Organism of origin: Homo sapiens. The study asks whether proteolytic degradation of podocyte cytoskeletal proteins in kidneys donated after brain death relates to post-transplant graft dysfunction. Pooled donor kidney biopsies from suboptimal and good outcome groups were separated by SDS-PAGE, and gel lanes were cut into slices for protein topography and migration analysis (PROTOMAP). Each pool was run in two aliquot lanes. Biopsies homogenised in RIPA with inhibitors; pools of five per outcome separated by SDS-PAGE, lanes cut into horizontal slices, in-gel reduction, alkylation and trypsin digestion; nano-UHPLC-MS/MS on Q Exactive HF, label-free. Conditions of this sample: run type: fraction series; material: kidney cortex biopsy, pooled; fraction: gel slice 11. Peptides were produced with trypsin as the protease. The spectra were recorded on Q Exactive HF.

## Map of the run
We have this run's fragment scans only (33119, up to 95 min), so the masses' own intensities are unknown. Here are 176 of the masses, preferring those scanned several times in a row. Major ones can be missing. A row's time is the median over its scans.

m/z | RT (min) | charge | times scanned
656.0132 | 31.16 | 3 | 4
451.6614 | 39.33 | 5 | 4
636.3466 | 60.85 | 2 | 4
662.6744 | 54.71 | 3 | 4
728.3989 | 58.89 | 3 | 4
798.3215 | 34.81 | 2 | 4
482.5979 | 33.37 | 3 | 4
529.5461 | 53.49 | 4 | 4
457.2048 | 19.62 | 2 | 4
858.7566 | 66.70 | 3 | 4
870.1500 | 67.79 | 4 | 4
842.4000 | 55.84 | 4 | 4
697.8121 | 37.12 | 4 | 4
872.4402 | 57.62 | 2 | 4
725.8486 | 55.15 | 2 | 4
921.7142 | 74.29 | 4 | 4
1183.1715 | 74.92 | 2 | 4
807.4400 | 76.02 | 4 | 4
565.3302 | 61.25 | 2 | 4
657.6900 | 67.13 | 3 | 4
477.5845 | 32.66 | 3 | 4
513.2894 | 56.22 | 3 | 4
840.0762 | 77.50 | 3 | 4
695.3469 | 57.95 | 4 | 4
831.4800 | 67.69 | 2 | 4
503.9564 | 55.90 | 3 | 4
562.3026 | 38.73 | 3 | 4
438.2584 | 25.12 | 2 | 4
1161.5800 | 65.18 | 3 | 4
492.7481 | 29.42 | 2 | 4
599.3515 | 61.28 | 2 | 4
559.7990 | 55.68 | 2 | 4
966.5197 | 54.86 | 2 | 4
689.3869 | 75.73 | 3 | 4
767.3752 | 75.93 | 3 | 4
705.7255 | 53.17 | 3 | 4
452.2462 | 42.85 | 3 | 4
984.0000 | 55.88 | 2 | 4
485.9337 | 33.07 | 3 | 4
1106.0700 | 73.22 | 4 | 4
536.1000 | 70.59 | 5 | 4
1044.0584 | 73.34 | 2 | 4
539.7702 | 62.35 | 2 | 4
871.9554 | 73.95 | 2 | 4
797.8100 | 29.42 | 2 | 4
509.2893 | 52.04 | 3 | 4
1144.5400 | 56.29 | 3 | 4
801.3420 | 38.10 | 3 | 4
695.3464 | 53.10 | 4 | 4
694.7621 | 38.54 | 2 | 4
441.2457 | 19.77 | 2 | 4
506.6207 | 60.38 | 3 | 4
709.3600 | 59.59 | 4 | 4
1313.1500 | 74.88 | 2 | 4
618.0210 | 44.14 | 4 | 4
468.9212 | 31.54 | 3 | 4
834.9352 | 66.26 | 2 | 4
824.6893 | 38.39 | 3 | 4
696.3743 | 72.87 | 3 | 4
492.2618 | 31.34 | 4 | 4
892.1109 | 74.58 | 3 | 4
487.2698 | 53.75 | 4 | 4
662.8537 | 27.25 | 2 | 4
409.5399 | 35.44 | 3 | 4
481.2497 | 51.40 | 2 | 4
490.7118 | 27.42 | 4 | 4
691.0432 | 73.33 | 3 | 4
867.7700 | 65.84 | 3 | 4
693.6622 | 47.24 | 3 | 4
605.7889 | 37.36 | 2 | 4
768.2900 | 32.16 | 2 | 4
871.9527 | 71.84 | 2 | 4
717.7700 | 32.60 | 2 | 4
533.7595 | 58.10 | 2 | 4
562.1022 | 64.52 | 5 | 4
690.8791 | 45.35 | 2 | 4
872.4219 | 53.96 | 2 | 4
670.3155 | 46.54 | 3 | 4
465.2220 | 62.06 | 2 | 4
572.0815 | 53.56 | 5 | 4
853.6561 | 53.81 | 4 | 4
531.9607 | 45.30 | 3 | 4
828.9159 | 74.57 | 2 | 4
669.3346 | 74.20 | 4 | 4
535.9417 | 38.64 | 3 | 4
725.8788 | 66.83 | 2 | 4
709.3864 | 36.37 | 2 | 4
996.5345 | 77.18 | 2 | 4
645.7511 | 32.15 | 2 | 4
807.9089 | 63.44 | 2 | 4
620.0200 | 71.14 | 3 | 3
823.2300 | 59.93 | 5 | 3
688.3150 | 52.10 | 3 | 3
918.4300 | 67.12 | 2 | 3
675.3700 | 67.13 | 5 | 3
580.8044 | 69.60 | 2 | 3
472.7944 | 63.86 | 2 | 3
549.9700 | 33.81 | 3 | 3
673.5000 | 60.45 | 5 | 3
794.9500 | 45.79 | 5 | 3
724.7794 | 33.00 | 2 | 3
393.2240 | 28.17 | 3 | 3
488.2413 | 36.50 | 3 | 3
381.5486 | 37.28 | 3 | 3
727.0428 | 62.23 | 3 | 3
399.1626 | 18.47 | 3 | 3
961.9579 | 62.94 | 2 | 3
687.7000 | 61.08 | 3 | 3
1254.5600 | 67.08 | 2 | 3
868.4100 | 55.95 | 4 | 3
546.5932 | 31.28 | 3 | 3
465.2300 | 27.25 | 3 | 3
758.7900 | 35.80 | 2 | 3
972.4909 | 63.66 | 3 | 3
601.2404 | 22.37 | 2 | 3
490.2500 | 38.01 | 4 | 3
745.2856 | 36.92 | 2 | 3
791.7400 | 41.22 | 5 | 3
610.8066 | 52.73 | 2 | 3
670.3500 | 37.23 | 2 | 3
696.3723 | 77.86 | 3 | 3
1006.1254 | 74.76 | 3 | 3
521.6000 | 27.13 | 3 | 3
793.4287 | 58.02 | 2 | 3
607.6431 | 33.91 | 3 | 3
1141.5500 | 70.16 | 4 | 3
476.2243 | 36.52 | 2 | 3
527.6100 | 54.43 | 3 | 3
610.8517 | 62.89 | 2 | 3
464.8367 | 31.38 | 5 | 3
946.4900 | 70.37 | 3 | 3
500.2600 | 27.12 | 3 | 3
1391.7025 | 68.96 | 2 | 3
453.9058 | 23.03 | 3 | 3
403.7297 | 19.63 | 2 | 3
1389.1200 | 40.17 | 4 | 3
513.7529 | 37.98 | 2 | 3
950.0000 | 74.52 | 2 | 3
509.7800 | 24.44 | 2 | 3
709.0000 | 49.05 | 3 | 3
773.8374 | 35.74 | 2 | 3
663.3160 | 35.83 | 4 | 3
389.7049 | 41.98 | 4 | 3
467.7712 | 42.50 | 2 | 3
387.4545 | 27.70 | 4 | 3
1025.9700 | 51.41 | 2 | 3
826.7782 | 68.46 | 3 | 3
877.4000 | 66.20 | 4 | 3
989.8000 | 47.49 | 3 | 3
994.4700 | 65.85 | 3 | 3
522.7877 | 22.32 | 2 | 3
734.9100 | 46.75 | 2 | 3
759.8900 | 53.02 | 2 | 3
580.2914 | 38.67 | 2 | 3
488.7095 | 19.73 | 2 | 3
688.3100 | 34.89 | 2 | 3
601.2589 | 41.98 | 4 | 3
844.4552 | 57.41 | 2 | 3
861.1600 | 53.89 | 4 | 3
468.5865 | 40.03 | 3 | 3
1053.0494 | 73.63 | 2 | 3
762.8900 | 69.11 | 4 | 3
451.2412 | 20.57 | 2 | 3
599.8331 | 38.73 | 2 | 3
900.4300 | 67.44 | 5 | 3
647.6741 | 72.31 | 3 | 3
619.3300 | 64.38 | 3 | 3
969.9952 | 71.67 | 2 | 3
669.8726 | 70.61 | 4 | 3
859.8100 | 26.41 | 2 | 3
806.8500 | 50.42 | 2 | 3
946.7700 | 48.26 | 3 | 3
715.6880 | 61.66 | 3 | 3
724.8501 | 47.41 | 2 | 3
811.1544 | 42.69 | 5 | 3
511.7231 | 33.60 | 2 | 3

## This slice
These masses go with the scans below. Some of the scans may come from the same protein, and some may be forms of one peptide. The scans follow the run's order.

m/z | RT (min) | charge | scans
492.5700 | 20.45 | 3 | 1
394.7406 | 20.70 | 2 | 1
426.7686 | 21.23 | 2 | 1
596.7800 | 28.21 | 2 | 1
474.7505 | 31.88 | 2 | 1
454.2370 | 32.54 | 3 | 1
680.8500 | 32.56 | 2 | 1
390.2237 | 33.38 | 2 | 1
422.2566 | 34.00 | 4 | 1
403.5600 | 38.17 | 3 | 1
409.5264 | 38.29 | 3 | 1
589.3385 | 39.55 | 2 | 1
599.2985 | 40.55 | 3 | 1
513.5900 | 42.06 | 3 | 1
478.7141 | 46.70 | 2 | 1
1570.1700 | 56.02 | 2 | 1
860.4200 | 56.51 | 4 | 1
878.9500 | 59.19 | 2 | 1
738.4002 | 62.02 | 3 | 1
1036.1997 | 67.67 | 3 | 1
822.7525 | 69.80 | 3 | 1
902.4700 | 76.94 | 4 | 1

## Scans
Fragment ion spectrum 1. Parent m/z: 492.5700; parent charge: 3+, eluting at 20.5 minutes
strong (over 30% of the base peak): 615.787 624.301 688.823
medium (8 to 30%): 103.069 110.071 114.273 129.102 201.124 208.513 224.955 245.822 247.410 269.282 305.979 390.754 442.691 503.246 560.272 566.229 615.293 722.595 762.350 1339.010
Top hit: VEQNSRPVSC[+57.0215]SGR (99%)
From: Actin nucleation-promoting factor WASL (WASL, O00401)
Labelled peaks: a2 201.124 | y9^2 503.246 | y10^2 560.272 | y5 566.229 | y11-18^2 615.293 | y11-17^2 615.787 | y11^2 624.301 | y12^2 688.823 | y7 762.350

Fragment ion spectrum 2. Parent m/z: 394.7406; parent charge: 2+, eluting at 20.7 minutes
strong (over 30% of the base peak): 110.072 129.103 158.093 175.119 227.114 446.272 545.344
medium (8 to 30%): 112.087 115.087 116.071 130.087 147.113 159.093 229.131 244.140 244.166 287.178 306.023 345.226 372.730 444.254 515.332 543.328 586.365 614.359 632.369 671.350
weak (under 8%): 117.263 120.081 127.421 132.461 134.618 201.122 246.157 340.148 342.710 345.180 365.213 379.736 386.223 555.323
Top hit: SRVTVAR (99%)
From: Rhotekin (RTKN, Q9BST9)
Labelled peaks: immonium R-17 112.087 | y1-17 158.093 | y1 175.119 | internal-VT 201.122 | b2-17 227.114 | y2-17 229.131 | b2 244.140 | y2 246.157 | y6-17^2 342.710 | y3 345.226 | p-17^2 386.223 | b4 444.254 | y4 446.272 | a5 515.332 | b5 543.328 | y5 545.344 | a6 586.365 | b6 614.359

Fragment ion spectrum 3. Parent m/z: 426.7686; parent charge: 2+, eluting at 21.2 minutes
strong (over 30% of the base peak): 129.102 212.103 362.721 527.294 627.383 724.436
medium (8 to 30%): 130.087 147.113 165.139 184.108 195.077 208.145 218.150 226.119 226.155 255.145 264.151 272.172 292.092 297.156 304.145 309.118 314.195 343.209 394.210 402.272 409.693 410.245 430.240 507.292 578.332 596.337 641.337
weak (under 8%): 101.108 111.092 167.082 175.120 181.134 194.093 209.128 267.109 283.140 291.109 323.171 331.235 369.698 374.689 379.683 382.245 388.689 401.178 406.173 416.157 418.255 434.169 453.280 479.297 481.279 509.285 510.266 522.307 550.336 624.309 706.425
Top hit: KPPQALAK (99%)
From: Rhotekin (RTKN, Q9BST9)
Labelled peaks: a1 101.108 | y1-18 129.102 | y1-17 130.087 | y1 147.113 | b2-18 208.145 | b2-17 209.128 | y2 218.150 | b2 226.155 | internal-PQA 297.156 | y6^2 314.195 | internal-PPQ 323.171 | y3 331.235 | y7^2 362.721 | internal-PPQA 394.210 | y4 402.272 | p-17^2 418.255 | internal-PQALA 481.279 | internal-PPQAL 507.292 | b5 522.307 | internal-PPQALA 578.332 | y6 627.383 | b7 706.425 | y7 724.436
Probably mixed in: NPNPSAPR, 2+, precursor 426.72. Ions: y1 175.120 | b2 212.103 | y2 272.172 | y3 343.209 | y4 430.240 | y5 527.294 | y6 641.337

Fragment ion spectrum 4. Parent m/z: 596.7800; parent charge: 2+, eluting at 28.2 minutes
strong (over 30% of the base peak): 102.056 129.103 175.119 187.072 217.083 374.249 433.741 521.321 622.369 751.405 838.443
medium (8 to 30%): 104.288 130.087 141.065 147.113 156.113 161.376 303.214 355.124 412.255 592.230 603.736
Top hit: [-17.0265]-QGGESETFAKR (90%)
From: Mothers against decapentaplegic homolog 4 (SMAD4, Q13485)
Labelled peaks: immonium E 102.056 | a2 141.065 | y1 175.119 | internal-GE 187.072 | internal-ES 217.083 | y2 303.214 | b4 355.124 | y3 374.249 | y4 521.321 | y5 622.369 | y6 751.405 | y7 838.443

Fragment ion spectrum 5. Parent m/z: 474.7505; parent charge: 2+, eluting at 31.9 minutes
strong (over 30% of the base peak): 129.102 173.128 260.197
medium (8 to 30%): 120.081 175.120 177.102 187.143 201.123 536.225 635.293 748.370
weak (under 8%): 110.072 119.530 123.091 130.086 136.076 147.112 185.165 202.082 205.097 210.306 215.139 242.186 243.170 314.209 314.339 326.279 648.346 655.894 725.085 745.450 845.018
Top hit: SLLVC[+57.0215]NSR (95%)
From: Rhotekin (RTKN, Q9BST9)
Labelled peaks: a2 173.128 | y1 175.120 | b2 201.123 | b3 314.209 | y4 536.225 | y5 635.293 | y6 748.370

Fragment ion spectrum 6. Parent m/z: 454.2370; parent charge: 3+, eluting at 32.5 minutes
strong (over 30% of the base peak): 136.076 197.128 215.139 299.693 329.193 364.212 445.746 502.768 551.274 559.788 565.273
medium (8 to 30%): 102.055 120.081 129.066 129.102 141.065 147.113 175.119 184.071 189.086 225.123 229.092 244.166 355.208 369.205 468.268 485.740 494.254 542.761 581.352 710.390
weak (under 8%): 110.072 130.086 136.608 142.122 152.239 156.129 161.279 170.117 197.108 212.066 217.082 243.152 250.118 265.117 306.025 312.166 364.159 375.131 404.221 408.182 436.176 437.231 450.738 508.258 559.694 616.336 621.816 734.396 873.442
Top hit: ELNNYEIRPGR (99%)
From: RNA-binding protein 47 (RBM47, A0AV96)
Labelled peaks: a1 102.055 | immonium Y 136.076 | y1 175.119 | a2 215.139 | b2-18 225.123 | internal-NN 229.092 | y4^2 243.152 | y5^2 299.693 | y3-17 312.166 | y3 329.193 | y6-18^2 355.208 | y6^2 364.212 | y7-17^2 437.231 | y7^2 445.746 | y4-17 468.268 | y8-17^2 494.254 | y8^2 502.768 | y9-17^2 551.274 | y9^2 559.788 | y5-17 581.352 | y10^2 616.336 | y6-17 710.390

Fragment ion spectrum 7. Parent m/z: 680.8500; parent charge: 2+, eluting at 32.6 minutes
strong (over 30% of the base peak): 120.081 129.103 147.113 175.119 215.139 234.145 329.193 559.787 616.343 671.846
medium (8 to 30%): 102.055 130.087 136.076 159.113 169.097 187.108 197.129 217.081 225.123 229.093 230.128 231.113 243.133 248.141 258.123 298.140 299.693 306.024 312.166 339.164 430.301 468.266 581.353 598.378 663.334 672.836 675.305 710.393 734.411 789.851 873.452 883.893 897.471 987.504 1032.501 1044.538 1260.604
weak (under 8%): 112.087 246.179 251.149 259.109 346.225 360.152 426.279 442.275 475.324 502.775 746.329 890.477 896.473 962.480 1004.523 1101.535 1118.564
The same neutral mass as scan 6, at another charge and at about the same time. The peaks in common include scan 6's y1, y3, y5^2 and y9^2.
Top hit: ELNNYEIRPGR (99%)
From: RNA-binding protein 47 (RBM47, A0AV96)
Labelled peaks: a1 102.055 | immonium R-17 112.087 | immonium Y 136.076 | y1 175.119 | a2 215.139 | b2-18 225.123 | internal-NN 229.093 | b2 243.133 | y5^2 299.693 | y3-17 312.166 | y3 329.193 | b3-18 339.164 | y4-17 468.266 | y9^2 559.787 | y5-17 581.353 | y5 598.378 | p-18^2 671.846 | y6-17 710.393 | y7-17 873.452 | y7 890.477 | y8-17 987.504 | y8 1004.523 | b8 1032.501 | y9-17 1101.535 | y9 1118.564

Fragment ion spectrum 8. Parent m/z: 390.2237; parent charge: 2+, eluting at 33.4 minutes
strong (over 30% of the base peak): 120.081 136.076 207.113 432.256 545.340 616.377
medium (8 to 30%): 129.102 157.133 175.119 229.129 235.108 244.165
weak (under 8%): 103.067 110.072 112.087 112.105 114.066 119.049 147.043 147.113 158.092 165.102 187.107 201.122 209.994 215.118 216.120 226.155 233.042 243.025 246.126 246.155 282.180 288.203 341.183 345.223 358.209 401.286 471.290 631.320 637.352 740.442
Top hit: YAISVAR (99%)
From: Plastin-1 (PLS1, Q14651)
Labelled peaks: immonium R-17 112.087 | immonium Y 136.076 | y1-17 158.092 | y1 175.119 | internal-SV 187.107 | internal-IS 201.122 | a2 207.113 | y2-17 229.129 | b2 235.108 | y2 246.155 | y3 345.223 | y4 432.256 | y5 545.340 | y6 616.377

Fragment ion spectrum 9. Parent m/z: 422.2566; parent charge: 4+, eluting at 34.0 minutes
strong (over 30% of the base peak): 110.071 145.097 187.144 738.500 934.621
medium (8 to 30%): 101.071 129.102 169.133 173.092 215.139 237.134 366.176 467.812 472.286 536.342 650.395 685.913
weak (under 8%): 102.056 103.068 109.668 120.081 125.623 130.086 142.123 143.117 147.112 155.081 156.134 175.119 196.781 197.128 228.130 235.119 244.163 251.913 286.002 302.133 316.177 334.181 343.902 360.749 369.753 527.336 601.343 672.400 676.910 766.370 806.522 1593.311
Top hit: TITAEVHPVPLRKPK (99%)
From: Harmonin (USH1C, Q9Y6N9)
Labelled peaks: immonium E 102.056 | immonium H 110.071 | y1-18 129.102 | y1-17 130.086 | internal-TA-28 145.097 | y1 147.112 | internal-TA-18 155.081 | internal-TA 173.092 | a2 187.144 | b2-18 197.128 | b2 215.139 | internal-HP 235.119 | internal-VH 237.134 | y2 244.163 | internal-TAE 302.133 | internal-EVH 366.176 | y6^2 369.753 | y8^2 467.812 | y9^2 536.342 | y11^2 650.395 | y12-18^2 676.910 | y12^2 685.913 | y6 738.500 | y8 934.621

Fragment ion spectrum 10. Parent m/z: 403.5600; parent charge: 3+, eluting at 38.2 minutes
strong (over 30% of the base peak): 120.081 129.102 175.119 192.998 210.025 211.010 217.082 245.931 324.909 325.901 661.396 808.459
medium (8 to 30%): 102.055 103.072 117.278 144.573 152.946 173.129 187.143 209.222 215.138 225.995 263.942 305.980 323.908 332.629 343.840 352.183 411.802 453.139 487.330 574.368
Top hit: ITDAFSSLAKR (99%)
From: Vacuolar protein sorting-associated protein 33B (VPS33B, Q9H267)
Labelled peaks: immonium F 120.081 | y1 175.119 | a2 187.143 | b2 215.138 | y4 487.330 | y5 574.368 | y6 661.396 | y7 808.459

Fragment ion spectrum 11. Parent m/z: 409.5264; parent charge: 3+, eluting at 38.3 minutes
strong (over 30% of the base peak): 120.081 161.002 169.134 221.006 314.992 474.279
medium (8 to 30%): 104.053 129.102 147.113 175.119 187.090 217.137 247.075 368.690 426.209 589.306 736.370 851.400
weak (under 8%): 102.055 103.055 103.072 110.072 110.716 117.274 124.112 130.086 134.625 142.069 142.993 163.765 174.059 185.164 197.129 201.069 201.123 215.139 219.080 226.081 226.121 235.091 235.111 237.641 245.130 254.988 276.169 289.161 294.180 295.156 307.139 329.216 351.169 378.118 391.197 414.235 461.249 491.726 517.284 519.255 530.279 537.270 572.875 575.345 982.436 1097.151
Top hit: LMMDFDGKNR (99%)
From: RNA-binding protein 47 (RBM47, A0AV96)
Labelled peaks: immonium M 104.053 | immonium F 120.081 | y1 175.119 | a2 217.137 | y4^2 237.641 | b2 245.130 | y2 289.161 | y5^2 295.156 | y6^2 368.690 | internal-MMD 378.118 | y7^2 426.209 | y4 474.279 | y8^2 491.726 | y5 589.306 | y6 736.370 | y7 851.400 | y8 982.436

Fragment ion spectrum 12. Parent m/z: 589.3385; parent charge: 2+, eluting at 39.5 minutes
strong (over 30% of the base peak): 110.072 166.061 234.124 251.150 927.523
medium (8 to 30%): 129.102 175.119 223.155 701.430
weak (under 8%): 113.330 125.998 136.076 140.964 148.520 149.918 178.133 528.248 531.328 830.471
Top hit: LHPEGLGLSVR (99%)
From: Harmonin (USH1C, Q9Y6N9)
Labelled peaks: immonium H 110.072 | y1 175.119 | a2 223.155 | b2 251.150 | y5 531.328 | y7 701.430 | y8 830.471 | y9 927.523

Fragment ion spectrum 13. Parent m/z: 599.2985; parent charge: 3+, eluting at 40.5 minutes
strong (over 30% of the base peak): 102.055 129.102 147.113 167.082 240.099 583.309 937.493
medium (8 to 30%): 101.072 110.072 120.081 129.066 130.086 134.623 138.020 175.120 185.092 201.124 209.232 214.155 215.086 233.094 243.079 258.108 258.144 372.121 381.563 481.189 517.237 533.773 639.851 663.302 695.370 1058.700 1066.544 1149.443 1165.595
Top hit: EMEQIVEEEEKFKK (90%)
From: Harmonin (USH1C, Q9Y6N9)
Labelled peaks: immonium Q 101.072 | a1 102.055 | immonium F 120.081 | y1-18 129.102 | y1-17 130.086 | y1 147.113 | a2 233.094 | internal-EQ-18 240.099 | b2-18 243.079 | internal-EQ 258.108 | internal-EK 258.144 | b3-18 372.121 | y8^2 533.773 | y9^2 583.309 | y10^2 639.851 | y11-17^2 695.370 | y7 937.493 | y8 1066.544 | y9 1165.595

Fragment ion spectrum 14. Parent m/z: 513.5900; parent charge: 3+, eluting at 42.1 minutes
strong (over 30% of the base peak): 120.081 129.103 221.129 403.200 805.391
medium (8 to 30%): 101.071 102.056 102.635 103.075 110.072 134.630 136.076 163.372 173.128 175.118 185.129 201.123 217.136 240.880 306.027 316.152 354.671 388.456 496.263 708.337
Top hit: TFSLDAVPPDHSPR (90%)
From: Rhotekin (RTKN, Q9BST9)
Labelled peaks: immonium H 110.072 | immonium F 120.081 | internal-SL-28 173.128 | y1 175.118 | internal-SL 201.123 | a2 221.129 | y6^2 354.671 | y7^2 403.200 | y4 496.263 | y6 708.337 | y7 805.391

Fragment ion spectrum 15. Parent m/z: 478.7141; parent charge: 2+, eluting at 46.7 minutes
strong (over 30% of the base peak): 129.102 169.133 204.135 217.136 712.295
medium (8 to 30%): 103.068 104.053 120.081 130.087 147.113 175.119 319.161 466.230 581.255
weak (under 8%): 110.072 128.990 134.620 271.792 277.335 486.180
Relative to scan 11, this peptide measures about 270.14 Da lighter. Shifted by that mass: scan 11's y4 to 204.135 (y2 here), y5 to 319.161 (y3 here), y6 to 466.230 (y4 here), y7 to 581.255 (y5 here), y8 to 712.295 (y6 here).
Top hit: LMMDFDGK (99%)
From: RNA-binding protein 47 (RBM47, A0AV96)
Labelled peaks: immonium M 104.053 | immonium F 120.081 | y1-18 129.102 | y1-17 130.087 | y1 147.113 | y2 204.135 | a2 217.136 | y3 319.161 | y4 466.230 | y5 581.255 | y6 712.295

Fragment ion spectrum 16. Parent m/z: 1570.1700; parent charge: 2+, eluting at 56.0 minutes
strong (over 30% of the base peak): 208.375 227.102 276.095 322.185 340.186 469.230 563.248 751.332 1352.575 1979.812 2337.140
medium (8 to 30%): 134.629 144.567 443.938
Top hit: YDQGVEPELEPADDLDGGTEEQGEQDFR isolated at M+1 (60%); alternatively something unlisted (40%)
From: Harmonin (USH1C, Q9Y6N9), if the peptide is right
Labelled peaks: internal-EP 227.102 | y2 322.185 | internal-PEL 340.186 | internal-EPEL 469.230 | b5 563.248 | y6 751.332 | y12 1352.575

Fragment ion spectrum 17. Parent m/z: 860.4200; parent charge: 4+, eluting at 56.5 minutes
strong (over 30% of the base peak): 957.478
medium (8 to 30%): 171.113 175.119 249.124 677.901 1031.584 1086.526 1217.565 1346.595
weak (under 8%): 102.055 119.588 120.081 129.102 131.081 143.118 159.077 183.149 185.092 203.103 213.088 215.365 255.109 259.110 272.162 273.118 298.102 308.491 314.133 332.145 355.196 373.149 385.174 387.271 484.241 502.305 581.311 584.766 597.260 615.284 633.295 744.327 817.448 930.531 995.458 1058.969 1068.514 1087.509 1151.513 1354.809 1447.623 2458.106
Top hit: GTNLFC[+57.0215]YRQPEDADTGEEPLLTIAVNKETR isolated at M+1 (55%); alternatively GTNLFC[+57.0215]YRQ[+0.9840]PEDADTGEEPLLTIAVNKETR (5%); alternatively something unlisted (40%)
From: Rhotekin (RTKN, Q9BST9), if the peptide is right
Labelled peaks (first sequence): immonium E 102.055 | immonium F 120.081 | a2 131.081 | b2 159.077 | y1 175.119 | b3-18 255.109 | b3 273.118 | y12^2 677.901 | y7 817.448 | y8 930.531 | b8-17 995.458 | y9 1031.584 | y12 1354.809

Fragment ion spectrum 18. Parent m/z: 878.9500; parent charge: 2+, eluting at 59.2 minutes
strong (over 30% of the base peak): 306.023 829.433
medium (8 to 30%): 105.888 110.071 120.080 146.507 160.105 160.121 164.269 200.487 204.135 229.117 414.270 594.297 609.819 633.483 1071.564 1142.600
Top hit: EGSLDLALEGGVDSPIGK (90%)
From: Harmonin (USH1C, Q9Y6N9)
Labelled peaks: y2 204.135 | y4 414.270 | y9 829.433 | y11 1071.564 | y12 1142.600

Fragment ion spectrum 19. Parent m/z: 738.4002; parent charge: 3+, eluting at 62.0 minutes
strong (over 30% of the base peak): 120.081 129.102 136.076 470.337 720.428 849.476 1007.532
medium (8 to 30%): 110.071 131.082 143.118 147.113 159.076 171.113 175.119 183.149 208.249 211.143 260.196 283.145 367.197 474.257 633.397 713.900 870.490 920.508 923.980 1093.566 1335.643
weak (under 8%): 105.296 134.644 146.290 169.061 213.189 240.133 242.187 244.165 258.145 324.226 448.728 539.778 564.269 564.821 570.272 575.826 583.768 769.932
Top hit: IKDLGQFYAGLSAESYPIIK (99%)
From: EPM2A-interacting protein 1 (EPM2AIP1, Q7L775)
Labelled peaks: immonium F 120.081 | y1-18 129.102 | internal-SA-28 131.082 | immonium Y 136.076 | internal-LG-28 143.118 | y1 147.113 | internal-SA 159.076 | internal-LG 171.113 | internal-PI-28 183.149 | internal-PI 211.143 | internal-GLS-18 240.133 | b2 242.187 | internal-GLS 258.145 | y2 260.196 | internal-PII 324.226 | y4 470.337 | b8-18^2 474.257 | y5 633.397 | y6 720.428 | y7 849.476 | y8 920.508 | y9 1007.532 | b10 1093.566

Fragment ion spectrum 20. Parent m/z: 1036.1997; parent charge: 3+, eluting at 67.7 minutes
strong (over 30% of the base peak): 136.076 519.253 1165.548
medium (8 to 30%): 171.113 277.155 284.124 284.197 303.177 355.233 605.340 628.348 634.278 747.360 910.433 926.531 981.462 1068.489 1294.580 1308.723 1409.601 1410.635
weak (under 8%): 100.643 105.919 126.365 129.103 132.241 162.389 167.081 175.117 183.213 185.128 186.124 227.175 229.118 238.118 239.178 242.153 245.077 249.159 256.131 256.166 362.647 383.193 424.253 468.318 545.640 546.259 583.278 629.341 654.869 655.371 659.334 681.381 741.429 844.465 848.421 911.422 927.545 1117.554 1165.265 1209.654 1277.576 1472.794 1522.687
Top hit: VALALC[+57.0215]LGKPADVYLIDEPSAYLDSEQR (99%)
From: ATP-binding cassette sub-family E member 1 (ABCE1, P61221)
Labelled peaks: immonium Y 136.076 | b2 171.113 | y1 175.117 | internal-AL 185.128 | internal-GK 186.124 | internal-LI 227.175 | internal-ID 229.118 | internal-PSA-18 238.118 | internal-DE 245.077 | internal-YL-28 249.159 | internal-PSA 256.131 | internal-ALA 256.166 | internal-YL 277.155 | internal-PAD 284.124 | b3 284.197 | y2 303.177 | b4 355.233 | internal-PADV 383.193 | b5 468.318 | y4 519.253 | y10^2 583.278 | b12^2 605.340 | b6 628.348 | y5 634.278 | b13^2 654.869 | b13^2 iso1 655.371 | internal-PADVYL 659.334 | b7 741.429 | y6 747.360 | y7 910.433 | y8 981.462 | y9 1068.489 | y10 1165.548 | b12 1209.654 | y11-17 1277.576 | y11 1294.580 | b13 1308.723 | y12 1409.601 | y13 1522.687

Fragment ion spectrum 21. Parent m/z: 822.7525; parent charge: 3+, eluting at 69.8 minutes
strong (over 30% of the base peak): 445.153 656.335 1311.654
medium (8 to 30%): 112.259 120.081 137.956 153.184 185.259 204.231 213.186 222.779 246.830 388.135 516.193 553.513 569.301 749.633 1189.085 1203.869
Top hit: C[+39.9949]PFGALSIVNLPSNLEKETTHR (35%); alternatively something unlisted (65%)
From: ATP-binding cassette sub-family E member 1 (ABCE1, P61221), if the peptide is right
Labelled peaks: immonium F 120.081 | b3 388.135 | b4 445.153 | b5 516.193 | y11^2 656.335 | y11 1311.654

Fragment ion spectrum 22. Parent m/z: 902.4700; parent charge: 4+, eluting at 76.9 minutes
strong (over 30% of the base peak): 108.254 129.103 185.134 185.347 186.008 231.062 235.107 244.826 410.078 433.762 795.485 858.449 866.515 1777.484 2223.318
Top hit: RIVQVAQAMSLTEDVLAAALADHLPEDKWSAEK isolated at M+1 (60%); alternatively something unlisted (40%)
From: GPI-anchor transamidase component PIGS (PIGS, Q96S52), if the peptide is right
Labelled peaks: y1-18 129.103 | b3^2 185.134 | b8^2 433.762 | b7 795.485 | b8 866.515

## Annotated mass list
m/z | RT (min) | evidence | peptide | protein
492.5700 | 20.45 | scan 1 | VEQNSRPVSC[+57.0215]SGR | WASL
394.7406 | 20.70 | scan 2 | SRVTVAR | RTKN
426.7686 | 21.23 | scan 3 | KPPQALAK | RTKN
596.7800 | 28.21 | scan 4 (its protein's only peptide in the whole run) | [-17.0265]-QGGESETFAKR | SMAD4 (rests on one peptide)
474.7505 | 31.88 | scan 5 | SLLVC[+57.0215]NSR | RTKN
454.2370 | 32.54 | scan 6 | ELNNYEIRPGR | RBM47
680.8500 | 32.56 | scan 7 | ELNNYEIRPGR | RBM47
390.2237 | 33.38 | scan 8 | YAISVAR | PLS1
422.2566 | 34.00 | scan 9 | TITAEVHPVPLRKPK | USH1C
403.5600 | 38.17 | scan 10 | ITDAFSSLAKR | VPS33B
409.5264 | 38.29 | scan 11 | LMMDFDGKNR | RBM47
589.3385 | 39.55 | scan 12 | LHPEGLGLSVR | USH1C
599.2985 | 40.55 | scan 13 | EMEQIVEEEEKFKK | USH1C
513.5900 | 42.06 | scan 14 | TFSLDAVPPDHSPR | RTKN
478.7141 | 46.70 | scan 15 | LMMDFDGK | RBM47
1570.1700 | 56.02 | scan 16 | YDQGVEPELEPADDLDGGTEEQGEQDFR isolated at M+1 (uncertain) | USH1C, if the peptide is right
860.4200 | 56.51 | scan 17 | GTNLFC[+57.0215]YRQPEDADTGEEPLLTIAVNKETR isolated at M+1 (uncertain) | RTKN, if the peptide is right
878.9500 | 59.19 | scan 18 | EGSLDLALEGGVDSPIGK | USH1C
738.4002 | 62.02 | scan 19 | IKDLGQFYAGLSAESYPIIK | EPM2AIP1
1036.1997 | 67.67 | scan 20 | VALALC[+57.0215]LGKPADVYLIDEPSAYLDSEQR | ABCE1
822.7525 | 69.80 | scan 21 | C[+39.9949]PFGALSIVNLPSNLEKETTHR (only a guess) | ABCE1, if the peptide is right
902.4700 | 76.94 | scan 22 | RIVQVAQAMSLTEDVLAAALADHLPEDKWSAEK isolated at M+1 (uncertain) | PIGS, if the peptide is right

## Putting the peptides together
- Scans 2, 3, 5 and 14: 4 peptides of Rhotekin (RTKN, Q9BST9). These scans cover residues 8-14, 74-81, 438-445 and 518-531 of its 563 residues. Scan 17 may belong here too.
- Scans 6, 7, 11 and 15: 3 peptides of RNA-binding protein 47 (RBM47, A0AV96). These scans cover residues 102-111 and 130-140 of its 593 residues.
- Scans 9, 12, 13 and 18: 4 peptides of Harmonin (USH1C, Q9Y6N9). These scans cover residues 93-103, 359-372, 389-403 and 461-478 of its 552 residues. Scan 16 may belong here too.